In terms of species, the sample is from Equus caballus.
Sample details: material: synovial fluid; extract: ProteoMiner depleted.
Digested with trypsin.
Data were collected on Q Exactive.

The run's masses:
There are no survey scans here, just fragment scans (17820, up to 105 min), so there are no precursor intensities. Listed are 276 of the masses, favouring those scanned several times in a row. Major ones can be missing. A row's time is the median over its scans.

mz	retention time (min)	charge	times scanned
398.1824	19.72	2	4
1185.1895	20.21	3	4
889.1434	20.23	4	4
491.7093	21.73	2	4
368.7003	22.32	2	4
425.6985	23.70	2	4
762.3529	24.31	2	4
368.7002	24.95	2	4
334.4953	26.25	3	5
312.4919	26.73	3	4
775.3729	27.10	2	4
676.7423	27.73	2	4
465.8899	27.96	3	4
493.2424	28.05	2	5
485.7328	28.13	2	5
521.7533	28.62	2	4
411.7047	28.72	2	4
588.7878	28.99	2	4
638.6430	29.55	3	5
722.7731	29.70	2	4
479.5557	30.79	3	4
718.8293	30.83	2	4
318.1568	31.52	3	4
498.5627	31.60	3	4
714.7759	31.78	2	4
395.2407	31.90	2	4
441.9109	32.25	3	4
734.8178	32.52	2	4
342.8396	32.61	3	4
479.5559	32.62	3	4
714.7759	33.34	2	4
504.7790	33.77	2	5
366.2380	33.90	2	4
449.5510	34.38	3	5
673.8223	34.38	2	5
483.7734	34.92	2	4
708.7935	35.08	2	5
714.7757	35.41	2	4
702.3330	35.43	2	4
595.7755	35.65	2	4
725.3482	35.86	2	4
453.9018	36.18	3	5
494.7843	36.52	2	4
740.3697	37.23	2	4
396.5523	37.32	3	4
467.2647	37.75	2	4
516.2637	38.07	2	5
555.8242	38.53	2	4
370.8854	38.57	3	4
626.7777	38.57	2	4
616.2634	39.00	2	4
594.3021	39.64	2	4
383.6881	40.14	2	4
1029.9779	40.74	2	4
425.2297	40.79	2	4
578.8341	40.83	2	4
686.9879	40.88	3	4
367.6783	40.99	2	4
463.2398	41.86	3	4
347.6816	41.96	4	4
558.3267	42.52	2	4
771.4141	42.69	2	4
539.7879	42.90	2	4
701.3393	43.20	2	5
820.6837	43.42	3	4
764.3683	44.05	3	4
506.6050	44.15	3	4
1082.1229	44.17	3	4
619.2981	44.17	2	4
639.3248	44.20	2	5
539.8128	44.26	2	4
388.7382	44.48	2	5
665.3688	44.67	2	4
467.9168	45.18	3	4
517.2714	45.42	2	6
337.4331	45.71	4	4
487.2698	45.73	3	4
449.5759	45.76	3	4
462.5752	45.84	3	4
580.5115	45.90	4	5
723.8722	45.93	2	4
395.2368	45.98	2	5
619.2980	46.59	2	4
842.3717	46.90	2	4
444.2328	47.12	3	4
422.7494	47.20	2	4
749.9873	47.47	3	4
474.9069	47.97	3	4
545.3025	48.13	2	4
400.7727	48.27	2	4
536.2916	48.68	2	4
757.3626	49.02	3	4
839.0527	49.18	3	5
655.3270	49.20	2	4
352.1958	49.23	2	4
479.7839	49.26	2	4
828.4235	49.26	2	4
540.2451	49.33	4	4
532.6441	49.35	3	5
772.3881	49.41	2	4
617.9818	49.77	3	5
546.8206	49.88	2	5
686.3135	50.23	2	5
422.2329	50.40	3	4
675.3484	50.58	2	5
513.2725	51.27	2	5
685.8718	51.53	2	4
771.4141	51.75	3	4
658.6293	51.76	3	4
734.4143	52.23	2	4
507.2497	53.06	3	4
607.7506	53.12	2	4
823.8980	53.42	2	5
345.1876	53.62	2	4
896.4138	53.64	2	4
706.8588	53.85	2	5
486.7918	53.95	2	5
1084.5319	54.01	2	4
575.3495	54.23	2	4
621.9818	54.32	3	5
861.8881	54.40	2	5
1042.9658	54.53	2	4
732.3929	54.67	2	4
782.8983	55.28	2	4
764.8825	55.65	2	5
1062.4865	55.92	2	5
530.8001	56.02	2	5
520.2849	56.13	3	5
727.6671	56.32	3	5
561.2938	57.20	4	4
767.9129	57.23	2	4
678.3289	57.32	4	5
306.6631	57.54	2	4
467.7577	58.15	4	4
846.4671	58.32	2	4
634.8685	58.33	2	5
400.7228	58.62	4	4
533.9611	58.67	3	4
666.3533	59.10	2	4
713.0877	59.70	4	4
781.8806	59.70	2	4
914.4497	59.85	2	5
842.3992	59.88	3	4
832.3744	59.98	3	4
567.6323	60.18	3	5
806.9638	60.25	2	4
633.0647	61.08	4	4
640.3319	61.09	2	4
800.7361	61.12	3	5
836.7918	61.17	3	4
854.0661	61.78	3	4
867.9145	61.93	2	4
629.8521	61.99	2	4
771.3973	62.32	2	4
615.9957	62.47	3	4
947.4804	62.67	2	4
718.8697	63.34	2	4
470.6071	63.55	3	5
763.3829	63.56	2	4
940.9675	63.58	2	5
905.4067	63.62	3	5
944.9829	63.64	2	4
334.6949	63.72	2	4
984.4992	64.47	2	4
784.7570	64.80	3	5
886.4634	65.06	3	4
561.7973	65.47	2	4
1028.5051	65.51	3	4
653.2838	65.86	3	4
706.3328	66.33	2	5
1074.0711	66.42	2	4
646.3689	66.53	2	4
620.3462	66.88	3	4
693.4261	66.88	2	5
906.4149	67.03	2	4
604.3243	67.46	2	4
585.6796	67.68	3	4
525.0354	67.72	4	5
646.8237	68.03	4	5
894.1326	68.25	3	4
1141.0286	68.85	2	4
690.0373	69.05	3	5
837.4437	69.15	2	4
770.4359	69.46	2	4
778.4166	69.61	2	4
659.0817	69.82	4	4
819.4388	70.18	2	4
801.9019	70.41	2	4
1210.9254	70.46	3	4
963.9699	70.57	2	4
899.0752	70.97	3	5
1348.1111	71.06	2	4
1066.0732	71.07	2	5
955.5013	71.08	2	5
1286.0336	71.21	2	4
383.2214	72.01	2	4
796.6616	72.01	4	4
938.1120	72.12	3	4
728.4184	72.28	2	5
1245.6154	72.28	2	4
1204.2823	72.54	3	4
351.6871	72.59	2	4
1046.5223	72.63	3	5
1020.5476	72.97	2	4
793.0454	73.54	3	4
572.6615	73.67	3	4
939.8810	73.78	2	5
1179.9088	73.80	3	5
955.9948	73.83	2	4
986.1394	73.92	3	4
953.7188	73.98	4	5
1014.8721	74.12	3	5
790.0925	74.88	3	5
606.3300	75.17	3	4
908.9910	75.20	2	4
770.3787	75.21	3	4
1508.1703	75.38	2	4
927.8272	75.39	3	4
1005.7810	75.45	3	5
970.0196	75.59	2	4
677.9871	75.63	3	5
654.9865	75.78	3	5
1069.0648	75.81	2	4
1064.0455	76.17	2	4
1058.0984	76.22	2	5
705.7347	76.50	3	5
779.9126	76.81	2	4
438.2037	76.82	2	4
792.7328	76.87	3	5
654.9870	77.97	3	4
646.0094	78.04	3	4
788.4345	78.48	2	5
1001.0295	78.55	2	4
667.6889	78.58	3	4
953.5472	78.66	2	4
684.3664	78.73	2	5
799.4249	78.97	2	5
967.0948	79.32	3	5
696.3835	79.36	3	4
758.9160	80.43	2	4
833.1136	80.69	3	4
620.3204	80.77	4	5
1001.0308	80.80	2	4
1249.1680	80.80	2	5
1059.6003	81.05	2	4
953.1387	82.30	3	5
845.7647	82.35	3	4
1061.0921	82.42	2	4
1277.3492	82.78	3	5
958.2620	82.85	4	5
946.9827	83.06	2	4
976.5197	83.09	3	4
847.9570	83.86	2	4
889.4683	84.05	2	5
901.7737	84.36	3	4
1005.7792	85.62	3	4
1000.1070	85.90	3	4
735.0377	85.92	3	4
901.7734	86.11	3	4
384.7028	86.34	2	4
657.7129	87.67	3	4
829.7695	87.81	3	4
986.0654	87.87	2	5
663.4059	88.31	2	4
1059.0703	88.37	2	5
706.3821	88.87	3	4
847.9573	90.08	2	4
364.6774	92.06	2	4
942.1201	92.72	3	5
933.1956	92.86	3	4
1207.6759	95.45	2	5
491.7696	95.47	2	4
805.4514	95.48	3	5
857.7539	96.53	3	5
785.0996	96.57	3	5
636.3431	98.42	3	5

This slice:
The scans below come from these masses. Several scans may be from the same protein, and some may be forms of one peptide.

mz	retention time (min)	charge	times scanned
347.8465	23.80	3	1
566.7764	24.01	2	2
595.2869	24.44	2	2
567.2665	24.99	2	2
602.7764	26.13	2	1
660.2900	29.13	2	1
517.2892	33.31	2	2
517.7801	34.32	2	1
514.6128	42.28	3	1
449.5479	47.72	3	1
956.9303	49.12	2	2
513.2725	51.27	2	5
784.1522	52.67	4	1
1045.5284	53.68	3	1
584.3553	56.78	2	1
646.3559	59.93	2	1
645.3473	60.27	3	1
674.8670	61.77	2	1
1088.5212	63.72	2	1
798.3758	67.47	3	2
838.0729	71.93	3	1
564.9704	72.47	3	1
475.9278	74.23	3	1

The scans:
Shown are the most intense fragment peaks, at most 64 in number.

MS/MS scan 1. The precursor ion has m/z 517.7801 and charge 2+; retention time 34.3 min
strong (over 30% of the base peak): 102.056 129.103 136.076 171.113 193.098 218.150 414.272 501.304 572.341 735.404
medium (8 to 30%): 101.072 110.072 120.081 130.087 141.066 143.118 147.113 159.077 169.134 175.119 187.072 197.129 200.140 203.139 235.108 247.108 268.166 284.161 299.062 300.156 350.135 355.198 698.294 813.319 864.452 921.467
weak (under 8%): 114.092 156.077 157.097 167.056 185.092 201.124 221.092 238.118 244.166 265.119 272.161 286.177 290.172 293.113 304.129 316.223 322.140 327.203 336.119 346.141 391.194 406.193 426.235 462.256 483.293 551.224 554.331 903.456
Best hit: LGQ[+0.9840]YASPVAK
Match confidence: secure
Source protein: C4a anaphylatoxin (LOC100059239, A0A9L0R7H5)
Interpreted peaks:
- y1-H2O+, 129.103
- y1-NH3+, 130.087
- immonium Y, 136.076
- internal AS-H2O, 141.066
- a2+, 143.118
- y1+, 147.113
- internal SP-CO, 157.097
- internal AS, 159.077
- internal PV-CO, 169.134
- b2+, 171.113
- internal SP, 185.092
- internal GQ[+0.9840], 187.072
- internal PV, 197.129
- y2-H2O+, 200.140
- y2-NH3+, 201.124
- y2+, 218.150
- internal YA, 235.108
- internal Q[+0.9840]Y-CO, 265.119
- internal PVA, 268.166
- a3+, 272.161
- internal SPV, 284.161
- internal Q[+0.9840]Y, 293.113
- b3+, 300.156
- internal YAS-H2O, 304.129
- internal YAS, 322.140
- internal GQ[+0.9840]Y, 350.135
- internal ASPV, 355.198
- y4+, 414.272
- y5-H2O+, 483.293
- y5+, 501.304
- y6-H2O+, 554.331
- y6+, 572.341
- y7+, 735.404
- y8+, 864.452
- y9-H2O+, 903.456
- y9+, 921.467

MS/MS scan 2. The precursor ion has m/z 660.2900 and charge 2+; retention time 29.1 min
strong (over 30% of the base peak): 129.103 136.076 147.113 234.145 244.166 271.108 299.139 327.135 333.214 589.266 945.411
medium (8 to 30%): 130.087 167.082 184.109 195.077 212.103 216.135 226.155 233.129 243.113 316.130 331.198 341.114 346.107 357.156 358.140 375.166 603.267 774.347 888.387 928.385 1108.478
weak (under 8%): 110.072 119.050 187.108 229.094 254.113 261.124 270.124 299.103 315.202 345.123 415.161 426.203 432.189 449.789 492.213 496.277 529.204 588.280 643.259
Best hit: NPYGNN[+0.9840]APC[+57.0215]SPK
Match confidence: uncertain
Source protein: C4a anaphylatoxin (LOC100059239, A0A9L0R7H5), if the peptide is right
Interpreted peaks:
- y1-H2O+, 129.103
- y1-NH3+, 130.087
- immonium Y, 136.076
- y1+, 147.113
- a2+, 184.109
- b2-NH3+, 195.077
- b2+, 212.103
- y2-H2O+, 226.155
- internal PY-CO, 233.129
- y2+, 244.166
- internal PY, 261.124
- y3+, 331.198
- internal PC[+57.0215]S, 345.123
- b3-H2O+, 357.156
- b3-NH3+, 358.140
- b3+, 375.166
- b4-NH3+, 415.161
- b4+, 432.189
- b5-NH3+, 529.204
- y5+, 588.280
- y11++, 603.267
- y7+, 774.347
- y8+, 888.387
- y9-NH3+, 928.385
- y9+, 945.411
- y10+, 1108.478

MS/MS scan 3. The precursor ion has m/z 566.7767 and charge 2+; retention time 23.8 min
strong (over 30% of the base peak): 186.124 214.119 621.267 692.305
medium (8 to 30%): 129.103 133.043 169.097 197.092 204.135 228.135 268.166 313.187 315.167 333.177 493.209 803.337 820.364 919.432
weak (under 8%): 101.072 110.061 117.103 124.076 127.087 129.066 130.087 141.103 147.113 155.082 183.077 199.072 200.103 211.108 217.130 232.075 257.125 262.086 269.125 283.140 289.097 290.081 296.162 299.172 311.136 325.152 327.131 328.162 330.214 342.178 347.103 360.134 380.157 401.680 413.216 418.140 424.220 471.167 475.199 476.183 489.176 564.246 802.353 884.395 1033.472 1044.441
Best hit: VNVQAGAC[+57.0215]EGK
Match confidence: secure
Source protein: C4a anaphylatoxin (LOC100059239, A0A9L0R7H5)
Interpreted peaks:
- immonium Q, 101.072
- internal AG, 129.066
- y1-H2O+, 129.103
- y1-NH3+, 130.087
- immonium C(cam), 133.043
- y1+, 147.113
- a2+, 186.124
- b2-NH3+, 197.092
- internal QA, 200.103
- y2+, 204.135
- b2+, 214.119
- internal VQ, 228.135
- internal AC[+57.0215], 232.075
- internal QAG, 257.125
- internal C[+57.0215]E-CO, 262.086
- internal GAC[+57.0215], 289.097
- internal C[+57.0215]E, 290.081
- b3-NH3+, 296.162
- internal VQA, 299.172
- y6++, 311.136
- b3+, 313.187
- y3-H2O+, 315.167
- internal QAGA, 328.162
- y3+, 333.177
- internal NVQ, 342.178
- internal C[+57.0215]EG, 347.103
- internal AGAC[+57.0215], 360.134
- y8-H2O++, 401.680
- internal NVQA, 413.216
- internal GAC[+57.0215]E, 418.140
- b4-NH3+, 424.220
- y4-H2O+, 475.199
- y4-NH3+, 476.183
- y4+, 493.209
- y5+, 564.246
- y6+, 621.267
- y7+, 692.305
- y8-H2O+, 802.353
- y8-NH3+, 803.337
- y8+, 820.364
- y9+, 919.432
- y10+, 1033.472

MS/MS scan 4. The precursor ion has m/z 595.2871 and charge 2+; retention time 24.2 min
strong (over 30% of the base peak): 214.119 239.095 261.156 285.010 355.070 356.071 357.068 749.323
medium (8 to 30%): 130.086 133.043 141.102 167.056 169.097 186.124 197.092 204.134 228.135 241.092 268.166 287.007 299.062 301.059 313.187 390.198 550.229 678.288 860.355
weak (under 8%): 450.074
Compared with scan 3, this peptide measures about 57.02 Da heavier. The peaks in common include that scan's b2+, b3+ and y2+. Shifted by that mass: scan 3's y3+ to 390.198, y4+ to 550.229, y6+ to 678.288, y7+ to 749.323.
Best hit: VNVQAGAC[+57.0215]E[+57.0215]GK
Match confidence: uncertain
Runners-up: VNVQAGAC[+57.0215]EGK[+57.0215] [outside chance]
These differ only in where the modification sits.
Source protein: C4a anaphylatoxin (LOC100059239, A0A9L0R7H5), if the peptide is right
Interpreted peaks (first sequence):
- y1-NH3+, 130.086
- immonium C(cam), 133.043
- a2+, 186.124
- b2-NH3+, 197.092
- y2+, 204.134
- b2+, 214.119
- internal VQ, 228.135
- b3+, 313.187
- y3+, 390.198
- y4+, 550.229
- y6+, 678.288
- y7+, 749.323
- y8-NH3+, 860.355

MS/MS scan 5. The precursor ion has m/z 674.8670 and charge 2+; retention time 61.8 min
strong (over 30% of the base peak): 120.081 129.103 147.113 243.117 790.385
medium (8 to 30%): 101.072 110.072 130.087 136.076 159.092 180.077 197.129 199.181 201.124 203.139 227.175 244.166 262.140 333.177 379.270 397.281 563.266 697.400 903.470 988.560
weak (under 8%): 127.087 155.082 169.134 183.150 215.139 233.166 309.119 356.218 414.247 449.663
Best hit: [+57.0215]-RSLFNDLIADK
Match confidence: favoured
Source protein: Alpha-2-macroglobulin (A2M, F6QAD8), if the peptide is right
Interpreted peaks:
- immonium F, 120.081
- y1-H2O+, 129.103
- y1-NH3+, 130.087
- y1+, 147.113
- y2+, 262.140
- y3+, 333.177
- b3+, 414.247
- b6+, 790.385
- b7+, 903.470

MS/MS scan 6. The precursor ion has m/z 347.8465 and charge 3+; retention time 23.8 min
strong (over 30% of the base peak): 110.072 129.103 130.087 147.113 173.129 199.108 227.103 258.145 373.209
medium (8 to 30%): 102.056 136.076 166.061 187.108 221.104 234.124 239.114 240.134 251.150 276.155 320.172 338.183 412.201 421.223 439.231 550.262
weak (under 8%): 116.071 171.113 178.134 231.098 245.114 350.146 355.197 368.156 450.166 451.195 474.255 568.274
Best hit: SLHTETPEK
Match confidence: secure
Source protein: Alpha-2-macroglobulin (A2M, F6QAD8)
Interpreted peaks:
- immonium E, 102.056
- immonium H, 110.072
- y1-H2O+, 129.103
- y1-NH3+, 130.087
- y1+, 147.113
- internal TP-CO, 171.113
- a2+, 173.129
- y3++, 187.108
- internal TP, 199.108
- internal HT-H2O, 221.104
- internal PE, 227.103
- internal TE, 231.098
- internal HT, 239.114
- internal LH, 251.150
- y2-H2O+, 258.145
- y2+, 276.155
- b3-H2O+, 320.172
- b3+, 338.183
- internal HTE-H2O, 350.146
- y3-H2O+, 355.197
- internal HTE, 368.156
- y3+, 373.209
- y7-H2O++, 412.201
- b4-H2O+, 421.223
- b4+, 439.231
- y4+, 474.255
- b5-H2O+, 550.262
- b5+, 568.274

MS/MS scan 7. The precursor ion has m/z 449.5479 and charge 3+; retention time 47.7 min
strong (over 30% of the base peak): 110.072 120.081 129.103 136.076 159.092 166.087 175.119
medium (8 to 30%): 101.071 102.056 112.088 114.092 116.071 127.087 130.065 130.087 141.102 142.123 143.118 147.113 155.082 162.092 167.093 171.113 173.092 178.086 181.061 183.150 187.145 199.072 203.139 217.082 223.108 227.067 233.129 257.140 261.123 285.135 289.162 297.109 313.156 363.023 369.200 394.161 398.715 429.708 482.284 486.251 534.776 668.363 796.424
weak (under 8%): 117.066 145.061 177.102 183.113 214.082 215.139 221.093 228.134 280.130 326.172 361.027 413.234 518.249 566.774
Best hit: QDGSYGAWLH[+57.0215]R
Match confidence: probable
Source protein: C4a anaphylatoxin (LOC100059239, A0A9L0R7H5)
Interpreted peaks:
- a1+, 101.071
- immonium H, 110.072
- immonium R-NH3, 112.088
- immonium Y, 136.076
- immonium W, 159.092
- y1+, 175.119
- b2-NH3+, 227.067
- y4-NH3++, 326.172
- y2+, 369.200
- y6++, 398.715
- y3+, 482.284
- y4+, 668.363
- y6+, 796.424

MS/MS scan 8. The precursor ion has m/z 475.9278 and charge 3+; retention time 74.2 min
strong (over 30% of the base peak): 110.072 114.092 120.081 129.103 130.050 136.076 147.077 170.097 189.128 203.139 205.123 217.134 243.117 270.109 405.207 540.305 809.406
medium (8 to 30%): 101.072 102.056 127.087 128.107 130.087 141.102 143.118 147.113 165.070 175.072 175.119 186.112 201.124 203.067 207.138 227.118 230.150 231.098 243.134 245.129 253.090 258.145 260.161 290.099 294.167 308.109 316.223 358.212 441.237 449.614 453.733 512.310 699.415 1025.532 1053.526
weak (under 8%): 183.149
Best hit: RHFVPGDPFLLQ
Match confidence: secure
Source protein: C4a anaphylatoxin (LOC100059239, A0A9L0R7H5)
Interpreted peaks:
- immonium Q, 101.072
- immonium H, 110.072
- immonium F, 120.081
- y1-NH3+, 130.050
- y1+, 147.077
- y2-NH3+, 243.134
- y2+, 260.161
- internal PGD, 270.109
- b2+, 294.167
- internal PFL, 358.212
- b7++, 405.207
- b3+, 441.237
- b8++, 453.733
- a4+, 512.310
- b4+, 540.305
- b7+, 809.406
- a9+, 1025.532
- b9+, 1053.526

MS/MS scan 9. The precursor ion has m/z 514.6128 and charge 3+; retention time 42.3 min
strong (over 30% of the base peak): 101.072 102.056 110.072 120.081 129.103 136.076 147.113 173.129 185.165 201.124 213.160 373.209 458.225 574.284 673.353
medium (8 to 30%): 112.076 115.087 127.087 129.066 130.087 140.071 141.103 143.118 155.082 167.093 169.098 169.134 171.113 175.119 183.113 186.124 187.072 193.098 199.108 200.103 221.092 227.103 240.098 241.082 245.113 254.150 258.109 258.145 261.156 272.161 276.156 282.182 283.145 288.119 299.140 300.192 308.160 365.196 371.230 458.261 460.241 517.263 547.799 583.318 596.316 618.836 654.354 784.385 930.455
Best hit: VLSLAQEQVGGSPEK
Match confidence: secure
Source protein: C4a anaphylatoxin (LOC100059239, A0A9L0R7H5)
Interpreted peaks:
- immonium Q, 101.072
- immonium E, 102.056
- y1-H2O+, 129.103
- y1-NH3+, 130.087
- y1+, 147.113
- a2+, 185.165
- b2+, 213.160
- internal SLA-H2O, 254.150
- y2-H2O+, 258.145
- internal SLA, 272.161
- y2+, 276.156
- b3-H2O+, 282.182
- b3+, 300.192
- y3+, 373.209
- y4+, 460.241
- y5+, 517.263
- y6+, 574.284
- y7+, 673.353
- y8-NH3+, 784.385
- y9+, 930.455

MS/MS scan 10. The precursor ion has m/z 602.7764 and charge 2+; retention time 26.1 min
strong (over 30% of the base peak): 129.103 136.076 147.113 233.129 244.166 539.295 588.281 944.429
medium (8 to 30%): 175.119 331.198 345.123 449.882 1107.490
Best hit: PYGNNAPC[+57.0215]SPK
Match confidence: secure
Source protein: C4a anaphylatoxin (LOC100059239, A0A9L0R7H5)
Interpreted peaks:
- y1-H2O+, 129.103
- immonium Y, 136.076
- y1+, 147.113
- a2+, 233.129
- y2+, 244.166
- y3+, 331.198
- internal PC[+57.0215]S, 345.123
- y5+, 588.281
- y9+, 944.429
- y10+, 1107.490

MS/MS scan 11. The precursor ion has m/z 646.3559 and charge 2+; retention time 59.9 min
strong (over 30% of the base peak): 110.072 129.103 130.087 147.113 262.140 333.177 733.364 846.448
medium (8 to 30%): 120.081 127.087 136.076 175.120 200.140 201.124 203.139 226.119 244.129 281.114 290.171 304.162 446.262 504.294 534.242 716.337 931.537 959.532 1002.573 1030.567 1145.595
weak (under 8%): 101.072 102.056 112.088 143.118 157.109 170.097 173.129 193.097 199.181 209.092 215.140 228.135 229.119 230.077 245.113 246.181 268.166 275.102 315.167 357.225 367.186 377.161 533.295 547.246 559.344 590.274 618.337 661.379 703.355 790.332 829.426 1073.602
Best hit: RSLFNDLIADK
Match confidence: secure
Source protein: Alpha-2-macroglobulin (A2M, F6QAD8)
Interpreted peaks:
- immonium R-NH3, 112.088
- immonium F, 120.081
- y1-H2O+, 129.103
- y1-NH3+, 130.087
- y1+, 147.113
- internal SL-CO, 173.129
- internal SL, 201.124
- internal DL, 229.119
- internal ND, 230.077
- y2-H2O+, 244.129
- y2-NH3+, 245.113
- y2+, 262.140
- y3-H2O+, 315.167
- y3+, 333.177
- b3+, 357.225
- b6++, 367.186
- y4+, 446.262
- b4+, 504.294
- y5+, 559.344
- b5+, 618.337
- b6-NH3+, 716.337
- b6+, 733.364
- b7-NH3+, 829.426
- b7+, 846.448
- a8+, 931.537
- b8+, 959.532
- a9+, 1002.573
- b9+, 1030.567
- b10+, 1145.595

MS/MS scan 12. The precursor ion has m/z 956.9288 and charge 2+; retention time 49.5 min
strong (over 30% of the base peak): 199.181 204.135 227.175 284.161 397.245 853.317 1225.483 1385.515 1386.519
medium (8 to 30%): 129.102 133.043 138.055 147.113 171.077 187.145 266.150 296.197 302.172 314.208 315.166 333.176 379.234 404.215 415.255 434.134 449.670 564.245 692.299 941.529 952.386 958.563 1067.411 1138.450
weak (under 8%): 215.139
Best hit: LLSTLC[+57.0215]SADVC[+57.0215]Q[+0.9840]C[+57.0215]AEGK
Match confidence: secure
Source protein: C4a anaphylatoxin (LOC100059239, A0A9L0R7H5)
Interpreted peaks:
- y1-H2O+, 129.102
- immonium C(cam), 133.043
- y1+, 147.113
- internal TL-CO, 187.145
- a2+, 199.181
- y2+, 204.135
- internal TL, 215.139
- b2+, 227.175
- internal LST-H2O, 284.161
- b3-H2O+, 296.197
- internal LST, 302.172
- b3+, 314.208
- y3-H2O+, 315.166
- y3+, 333.176
- b4-H2O+, 397.245
- y4+, 404.215
- b4+, 415.255
- internal C[+57.0215]SAD, 434.134
- y5+, 564.245
- y7+, 853.317
- y8+, 952.386
- y9+, 1067.411
- y10+, 1138.450
- y11+, 1225.483
- y12+, 1385.515
- y12+ M+1, 1386.519

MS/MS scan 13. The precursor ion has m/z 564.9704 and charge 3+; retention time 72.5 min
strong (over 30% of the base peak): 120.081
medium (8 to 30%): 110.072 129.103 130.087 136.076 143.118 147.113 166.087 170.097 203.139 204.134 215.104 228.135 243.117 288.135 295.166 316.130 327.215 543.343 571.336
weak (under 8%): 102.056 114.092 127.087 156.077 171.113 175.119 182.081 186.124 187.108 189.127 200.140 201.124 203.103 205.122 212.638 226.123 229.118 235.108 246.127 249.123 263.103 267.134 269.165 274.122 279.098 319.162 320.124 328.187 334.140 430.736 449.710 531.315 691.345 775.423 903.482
Best hit: RGIPFFGQVC[+57.0215]LVDGK
Match confidence: secure
Source protein: Alpha-2-macroglobulin (A2M, F6QAD8)
Interpreted peaks:
- immonium F, 120.081
- y1-H2O+, 129.103
- y1-NH3+, 130.087
- y1+, 147.113
- y2-H2O+, 186.124
- y2-NH3+, 187.108
- y2+, 204.134
- b4++, 212.638
- y3+, 319.162
- b3+, 327.215
- internal LVD, 328.187
- y5+, 531.315
- a5+, 543.343
- b5+, 571.336
- y6+, 691.345
- b7+, 775.423
- b8+, 903.482

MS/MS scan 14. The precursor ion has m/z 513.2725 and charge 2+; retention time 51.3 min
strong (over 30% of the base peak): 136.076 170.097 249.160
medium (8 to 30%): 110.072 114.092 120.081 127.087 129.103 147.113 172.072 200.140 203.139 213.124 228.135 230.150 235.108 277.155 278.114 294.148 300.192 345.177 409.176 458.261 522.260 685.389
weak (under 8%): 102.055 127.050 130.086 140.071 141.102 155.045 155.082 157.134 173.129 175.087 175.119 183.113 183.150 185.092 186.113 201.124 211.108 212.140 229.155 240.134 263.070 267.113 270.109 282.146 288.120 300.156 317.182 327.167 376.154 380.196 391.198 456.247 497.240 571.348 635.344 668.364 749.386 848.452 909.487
Best hit: IYNILDM[+15.9949]K
Match confidence: secure
Source protein: C4a anaphylatoxin (LOC100059239, A0A9L0R7H5)
Interpreted peaks:
- y1-H2O+, 129.103
- y1-NH3+, 130.086
- immonium Y, 136.076
- y1+, 147.113
- y2-CH4SO+, 230.150
- a2+, 249.160
- b2+, 277.155
- y2+, 294.148
- y3-CH4SO+, 345.177
- internal LDM[+15.9949], 376.154
- b3+, 391.198
- y3+, 409.176
- internal NILD, 456.247
- y4-CH4SO+, 458.261
- y4+, 522.260
- y5-CH4SO+, 571.348
- y5+, 635.344
- y6-CH4SO+, 685.389
- y6+, 749.386
- y7-CH4SO+, 848.452

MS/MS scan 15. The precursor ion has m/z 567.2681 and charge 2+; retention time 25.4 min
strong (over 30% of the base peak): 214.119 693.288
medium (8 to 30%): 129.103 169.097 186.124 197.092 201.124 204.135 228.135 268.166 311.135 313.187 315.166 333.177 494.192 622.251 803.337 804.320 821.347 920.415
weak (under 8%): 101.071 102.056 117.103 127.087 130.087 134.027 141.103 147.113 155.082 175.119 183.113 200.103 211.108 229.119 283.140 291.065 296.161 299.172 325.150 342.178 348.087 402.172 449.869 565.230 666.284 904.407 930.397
Best hit: unidentified

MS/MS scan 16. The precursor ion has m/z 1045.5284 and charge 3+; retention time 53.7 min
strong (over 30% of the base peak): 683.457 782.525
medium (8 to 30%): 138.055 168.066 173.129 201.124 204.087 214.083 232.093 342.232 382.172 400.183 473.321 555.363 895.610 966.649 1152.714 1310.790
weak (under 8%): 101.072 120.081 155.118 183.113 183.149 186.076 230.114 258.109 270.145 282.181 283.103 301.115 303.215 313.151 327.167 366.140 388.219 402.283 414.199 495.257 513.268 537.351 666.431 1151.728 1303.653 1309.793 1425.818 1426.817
Best hit: LSSGSVSETQNFEQNTDGTGQ[+0.9840]AIVPIAVRK
Match confidence: outside chance
Runners-up: LSSGSVSETQN[+0.9840]FEQNTDGTGQAIVPIAVRK [outside chance]; LSSGSVSETQNFEQN[+0.9840]TDGTGQAIVPIAVRK [outside chance]; LSSGSVSETQNFEQ[+0.9840]NTDGTGQAIVPIAVRK [outside chance]
These differ only in where the modification sits.
Source protein: C4a anaphylatoxin (LOC100059239, A0A9L0R7H5), if the peptide is right
Interpreted peaks (first sequence):
- immonium Q, 101.072
- immonium F, 120.081
- a2+, 173.129
- b2-H2O+, 183.113
- b2+, 201.124
- internal SSG-H2O, 214.083
- internal TQ, 230.114
- internal SSG, 232.093
- internal EQ, 258.109
- b3-H2O+, 270.145
- internal PIA, 282.181
- y2+, 303.215
- b4-H2O+, 327.167
- y6++, 342.232
- y3+, 402.283
- b5-H2O+, 414.199
- y4+, 473.321
- b6-H2O+, 513.268
- internal PIAVR, 537.351
- y6-NH3+, 666.431
- y6+, 683.457
- y7+, 782.525
- y8+, 895.610
- y9+, 966.649
- y11+, 1152.714
- y13+, 1310.790
- y14+, 1425.818
- y14+ M+1, 1426.817

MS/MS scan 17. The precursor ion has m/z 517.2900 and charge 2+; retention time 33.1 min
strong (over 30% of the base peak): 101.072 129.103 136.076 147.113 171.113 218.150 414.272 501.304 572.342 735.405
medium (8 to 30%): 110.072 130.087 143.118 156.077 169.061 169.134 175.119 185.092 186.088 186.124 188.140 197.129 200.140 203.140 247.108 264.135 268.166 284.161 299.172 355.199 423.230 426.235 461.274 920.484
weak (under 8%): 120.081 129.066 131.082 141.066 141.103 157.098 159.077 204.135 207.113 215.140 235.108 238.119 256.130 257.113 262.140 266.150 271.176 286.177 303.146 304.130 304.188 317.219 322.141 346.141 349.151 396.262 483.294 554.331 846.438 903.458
Relative to scan 1, the neutral mass is about 0.98 Da lighter. Recurring here: scan 1's b2+, y1+, y2+, y4+, y5+, y6+ and y7+. Shifted by that mass: scan 1's b3+ to 299.172, y9+ to 920.484.
Best hit: LGQYASPVAK
Match confidence: secure
Source protein: C4a anaphylatoxin (LOC100059239, A0A9L0R7H5)
Interpreted peaks:
- immonium Q, 101.072
- y1-H2O+, 129.103
- y1-NH3+, 130.087
- internal AS-CO, 131.082
- immonium Y, 136.076
- internal AS-H2O, 141.066
- a2+, 143.118
- y1+, 147.113
- internal SP-CO, 157.098
- internal AS, 159.077
- internal PV-CO, 169.134
- b2+, 171.113
- internal SP, 185.092
- internal GQ, 186.088
- internal PV, 197.129
- y2-H2O+, 200.140
- internal YA-CO, 207.113
- y2+, 218.150
- internal YA, 235.108
- internal ASP-H2O, 238.119
- internal ASP, 256.130
- internal SPV-H2O, 266.150
- internal PVA, 268.166
- a3+, 271.176
- internal SPV, 284.161
- b3+, 299.172
- internal YAS-H2O, 304.130
- y3+, 317.219
- internal YAS, 322.141
- internal GQY, 349.151
- internal ASPV, 355.199
- y4-H2O+, 396.262
- y4+, 414.272
- y8-H2O++, 423.230
- y5-H2O+, 483.294
- y5+, 501.304
- y6-H2O+, 554.331
- y6+, 572.342
- y7+, 735.405
- y8-NH3+, 846.438
- y9-NH3+, 903.458
- y9+, 920.484

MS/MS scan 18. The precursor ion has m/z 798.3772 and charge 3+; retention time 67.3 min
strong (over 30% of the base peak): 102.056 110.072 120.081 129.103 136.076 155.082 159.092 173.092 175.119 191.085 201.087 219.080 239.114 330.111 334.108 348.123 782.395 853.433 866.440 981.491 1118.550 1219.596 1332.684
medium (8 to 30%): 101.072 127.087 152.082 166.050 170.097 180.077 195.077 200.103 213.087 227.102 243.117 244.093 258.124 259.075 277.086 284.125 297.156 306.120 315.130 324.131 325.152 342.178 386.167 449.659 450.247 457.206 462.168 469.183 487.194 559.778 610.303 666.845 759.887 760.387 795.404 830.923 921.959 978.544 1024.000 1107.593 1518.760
Best hit: AEM[+15.9949]ADQAAAWLTHQAGFQGAFR
Match confidence: secure
Source protein: C4a anaphylatoxin (LOC100059239, A0A9L0R7H5)
Interpreted peaks:
- immonium Q, 101.072
- immonium E, 102.056
- immonium H, 110.072
- immonium F, 120.081
- immonium W, 159.092
- a2+, 173.092
- y1+, 175.119
- internal M[+15.9949]A-CO, 191.085
- internal QA, 200.103
- b2+, 201.087
- internal M[+15.9949]A, 219.080
- internal TH, 239.114
- internal DQ, 244.093
- internal AW, 258.124
- internal EM[+15.9949]-H2O, 259.075
- internal EM[+15.9949], 277.086
- b3-CH4SO+, 284.125
- internal ADQ, 315.130
- b3-H2O+, 330.111
- internal M[+15.9949]AD, 334.108
- internal QAAA, 342.178
- b3+, 348.123
- internal ADQA, 386.167
- y4+, 450.247
- internal M[+15.9949]ADQ, 462.168
- y10++, 559.778
- y11++, 610.303
- y12++, 666.845
- y13++, 759.887
- y13++ M+1, 760.387
- y7+, 782.395
- y14++, 795.404
- y15++, 830.923
- y8+, 853.433
- y16++, 866.440
- y17-NH3++, 921.959
- y9+, 981.491
- y10+, 1118.550
- y11+, 1219.596
- y12+, 1332.684
- y13+, 1518.760

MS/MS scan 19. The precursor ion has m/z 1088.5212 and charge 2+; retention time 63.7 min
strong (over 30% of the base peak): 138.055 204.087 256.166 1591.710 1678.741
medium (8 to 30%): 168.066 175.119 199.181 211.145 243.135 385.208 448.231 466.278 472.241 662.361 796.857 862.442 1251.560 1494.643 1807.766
Best hit: AAIIESPGGEMEEAELTSWR
Match confidence: secure
Source protein: C4a anaphylatoxin (LOC100059239, A0A9L0R7H5)
Interpreted peaks:
- y1+, 175.119
- internal IE, 243.135
- b3+, 256.166
- y3+, 448.231
- y5+, 662.361
- y7+, 862.442
- y10+, 1251.560
- y13+, 1494.643
- y14+, 1591.710
- y15+, 1678.741
- y16+, 1807.766

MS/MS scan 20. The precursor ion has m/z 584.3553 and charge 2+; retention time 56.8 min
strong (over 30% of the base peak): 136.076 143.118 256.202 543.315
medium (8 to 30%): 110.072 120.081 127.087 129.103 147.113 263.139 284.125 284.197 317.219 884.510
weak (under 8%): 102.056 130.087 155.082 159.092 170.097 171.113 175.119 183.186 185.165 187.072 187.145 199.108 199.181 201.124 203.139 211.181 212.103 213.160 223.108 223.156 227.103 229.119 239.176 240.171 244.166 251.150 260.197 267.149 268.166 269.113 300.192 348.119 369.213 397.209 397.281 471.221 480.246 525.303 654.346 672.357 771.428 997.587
Best hit: [+57.0215]-LLLVEPEGIK
Match confidence: probable
Source protein: Alpha-2-macroglobulin (A2M, F6QAD8)
Interpreted peaks:
- immonium E, 102.056
- y1-H2O+, 129.103
- y1-NH3+, 130.087
- a1+, 143.118
- y1+, 147.113
- b1+, 171.113
- internal LV-CO, 185.165
- internal EG, 187.072
- internal EP-CO, 199.108
- internal VE-CO, 201.124
- internal LV, 213.160
- internal EP, 227.103
- internal VE, 229.119
- a2+, 256.202
- y2+, 260.197
- internal PEG, 284.125
- b2+, 284.197
- y3-NH3+, 300.192
- y3+, 317.219
- internal PEGI, 397.209
- b3+, 397.281
- y5-H2O+, 525.303
- y5+, 543.315
- y6-H2O+, 654.346
- y6+, 672.357
- y7+, 771.428
- y8+, 884.510
- y9+, 997.587

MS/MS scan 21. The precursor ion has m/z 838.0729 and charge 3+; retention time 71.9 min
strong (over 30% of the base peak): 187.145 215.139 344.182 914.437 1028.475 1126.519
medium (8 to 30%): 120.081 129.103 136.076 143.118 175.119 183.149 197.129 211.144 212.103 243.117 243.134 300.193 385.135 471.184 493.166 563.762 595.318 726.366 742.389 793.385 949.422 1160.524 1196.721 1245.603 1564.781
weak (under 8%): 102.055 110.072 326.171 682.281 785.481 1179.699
Best hit: TLEIPGNSDPNIIPDGDFSSFVR, carrying a sodium ion in place of a proton (+21.982 Da) at an undetermined site
Match confidence: uncertain
Source protein: C4a anaphylatoxin (LOC100059239, A0A9L0R7H5), if the peptide is right
Interpreted peaks:
- immonium E, 102.055
- immonium F, 120.081
- y1+, 175.119
- internal IP-CO, 183.149
- a2+, 187.145
- b2-H2O+, 197.129
- internal IP, 211.144
- internal PN, 212.103
- b2+, 215.139
- internal LE, 243.134
- b3-H2O+, 326.171
- b3+, 344.182
- internal PDGD, 385.135
- internal PGNSD[+21.9819], 493.166
- y10++, 563.762
- y5+, 595.318
- y6+, 742.389
- y8+, 914.437
- b9+, 949.422
- y19++, 1028.475
- y10+, 1126.519
- b11+, 1160.524

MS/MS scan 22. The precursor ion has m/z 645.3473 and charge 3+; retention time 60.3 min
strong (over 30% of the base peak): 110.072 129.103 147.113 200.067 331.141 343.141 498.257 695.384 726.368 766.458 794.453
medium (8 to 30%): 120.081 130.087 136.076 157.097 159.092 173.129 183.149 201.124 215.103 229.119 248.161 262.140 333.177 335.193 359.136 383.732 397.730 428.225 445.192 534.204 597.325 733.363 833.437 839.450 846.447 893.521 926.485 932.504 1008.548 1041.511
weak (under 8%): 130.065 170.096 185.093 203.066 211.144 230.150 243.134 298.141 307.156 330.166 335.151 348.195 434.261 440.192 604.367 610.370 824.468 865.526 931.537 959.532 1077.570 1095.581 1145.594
Best hit: SPSRPLGVVDSIEVYSTK
Match confidence: secure
Source protein: Inter-alpha-trypsin inhibitor heavy chain H3 (ITIH3, F7AE68)
Interpreted peaks:
- y1-H2O+, 129.103
- y1-NH3+, 130.087
- immonium Y, 136.076
- y1+, 147.113
- a2+, 157.097
- internal SI-CO, 173.129
- internal PL-CO, 183.149
- b2+, 185.093
- internal SI, 201.124
- internal DS, 203.066
- internal PL, 211.144
- internal VD, 215.103
- internal EV, 229.119
- y2-H2O+, 230.150
- internal IE, 243.134
- y2+, 248.161
- internal SIE, 330.166
- y3+, 335.193
- b7++, 348.195
- b8++, 397.730
- b4+, 428.225
- internal DSIE, 445.192
- y4+, 498.257
- y5+, 597.325
- b7+, 695.384
- y6+, 726.368
- a8+, 766.458
- b8+, 794.453
- y7+, 839.450
- a9+, 865.526
- b9+, 893.521
- y8+, 926.485
- b10+, 1008.548
- y9+, 1041.511
- b11-H2O+, 1077.570
- b11+, 1095.581

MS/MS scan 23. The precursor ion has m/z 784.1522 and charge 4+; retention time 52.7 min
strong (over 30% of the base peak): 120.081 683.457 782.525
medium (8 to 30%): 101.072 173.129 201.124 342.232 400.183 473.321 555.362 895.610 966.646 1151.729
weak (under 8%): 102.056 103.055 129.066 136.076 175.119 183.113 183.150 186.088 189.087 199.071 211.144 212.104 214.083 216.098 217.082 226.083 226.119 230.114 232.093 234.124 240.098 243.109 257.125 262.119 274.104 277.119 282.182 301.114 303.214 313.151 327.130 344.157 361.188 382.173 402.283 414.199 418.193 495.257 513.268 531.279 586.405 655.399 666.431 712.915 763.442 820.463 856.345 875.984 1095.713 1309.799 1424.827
Best hit: LSSGSVSETQNFEQNTDGTGQAIVPIAVRK
Match confidence: secure
Source protein: C4a anaphylatoxin (LOC100059239, A0A9L0R7H5)
Interpreted peaks:
- immonium Q, 101.072
- immonium E, 102.056
- immonium F, 120.081
- a2+, 173.129
- b2-H2O+, 183.113
- internal PI-CO, 183.150
- internal GQ, 186.088
- internal SE-CO, 189.087
- internal SE-H2O, 199.071
- b2+, 201.124
- internal PI, 211.144
- internal TQ-H2O, 212.104
- internal SSG-H2O, 214.083
- internal NT, 216.098
- internal SE, 217.082
- internal TQ, 230.114
- internal SSG, 232.093
- internal NF-CO, 234.124
- internal QN, 243.109
- internal GQA, 257.125
- internal NF, 262.119
- internal TDG, 274.104
- internal FE, 277.119
- internal PIA, 282.182
- y2+, 303.214
- y6++, 342.232
- internal TQN, 344.157
- y3+, 402.283
- b5-H2O+, 414.199
- y4+, 473.321
- b6-H2O+, 513.268
- b6+, 531.279
- y5+, 586.405
- y13++, 655.399
- y6-NH3+, 666.431
- y6+, 683.457
- y14++, 712.915
- y15++, 763.442
- y7+, 782.525
- y16++, 820.463
- y17-NH3++, 875.984
- y8+, 895.610
- y9+, 966.646
- y11+, 1151.729
- y13+, 1309.799
- y14+, 1424.827

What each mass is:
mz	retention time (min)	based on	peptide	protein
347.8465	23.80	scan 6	SLHTETPEK	A2M
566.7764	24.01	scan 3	VNVQAGAC[+57.0215]EGK	C4a anaphylatoxin (A0A9L0R7H5)
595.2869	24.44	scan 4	VNVQAGAC[+57.0215]E[+57.0215]GK (uncertain)	C4a anaphylatoxin (A0A9L0R7H5), if the peptide is right
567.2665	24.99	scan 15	unlabelled	-
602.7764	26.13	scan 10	PYGNNAPC[+57.0215]SPK	C4a anaphylatoxin (A0A9L0R7H5)
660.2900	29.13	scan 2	NPYGNN[+0.9840]APC[+57.0215]SPK (uncertain)	C4a anaphylatoxin (A0A9L0R7H5), if the peptide is right
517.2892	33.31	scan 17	LGQYASPVAK	C4a anaphylatoxin (A0A9L0R7H5)
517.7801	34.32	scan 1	LGQ[+0.9840]YASPVAK	C4a anaphylatoxin (A0A9L0R7H5)
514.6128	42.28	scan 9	VLSLAQEQVGGSPEK	C4a anaphylatoxin (A0A9L0R7H5)
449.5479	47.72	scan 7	QDGSYGAWLH[+57.0215]R	C4a anaphylatoxin (A0A9L0R7H5)
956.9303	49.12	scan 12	LLSTLC[+57.0215]SADVC[+57.0215]Q[+0.9840]C[+57.0215]AEGK	C4a anaphylatoxin (A0A9L0R7H5)
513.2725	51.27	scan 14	IYNILDM[+15.9949]K	C4a anaphylatoxin (A0A9L0R7H5)
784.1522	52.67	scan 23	LSSGSVSETQNFEQNTDGTGQAIVPIAVRK	C4a anaphylatoxin (A0A9L0R7H5)
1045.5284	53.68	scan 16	LSSGSVSETQNFEQNTDGTGQ[+0.9840]AIVPIAVRK (only a guess)	C4a anaphylatoxin (A0A9L0R7H5), if the peptide is right
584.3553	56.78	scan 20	[+57.0215]-LLLVEPEGIK	A2M
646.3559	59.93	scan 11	RSLFNDLIADK	A2M
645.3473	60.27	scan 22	SPSRPLGVVDSIEVYSTK	ITIH3
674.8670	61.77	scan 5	[+57.0215]-RSLFNDLIADK (uncertain)	A2M, if the peptide is right
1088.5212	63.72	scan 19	AAIIESPGGEMEEAELTSWR	C4a anaphylatoxin (A0A9L0R7H5)
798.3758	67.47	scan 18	AEM[+15.9949]ADQAAAWLTHQAGFQGAFR	C4a anaphylatoxin (A0A9L0R7H5)
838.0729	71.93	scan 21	TLEIPGNSDPNIIPDGDFSSFVR plus a sodium ion in place of a proton (+21.982 Da), site not determined (only a guess)	C4a anaphylatoxin (A0A9L0R7H5), if the peptide is right
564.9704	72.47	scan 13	RGIPFFGQVC[+57.0215]LVDGK	A2M
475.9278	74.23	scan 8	RHFVPGDPFLLQ	C4a anaphylatoxin (A0A9L0R7H5)

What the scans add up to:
- Scans 1, 3, 7, 8, 9, 10, 12, 14, 17, 18, 19 and 23: 11 peptides of C4a anaphylatoxin (LOC100059239, A0A9L0R7H5). These scans cover residues 61-71, 342-361, 376-387, 409-438, 560-570, 691-700, 1062-1072, 1085-1099, 1279-1300, 1383-1390 and 1578-1594 of its 1744 residues. Scans 2, 4, 16 and 21 may belong here too.
- Scans 6, 11, 13 and 20: 4 peptides of Alpha-2-macroglobulin (A2M, F6QAD8). These scans cover residues 38-46, 71-81, 362-376 and 897-906 of its 1467 residues. Scan 5 may belong here too.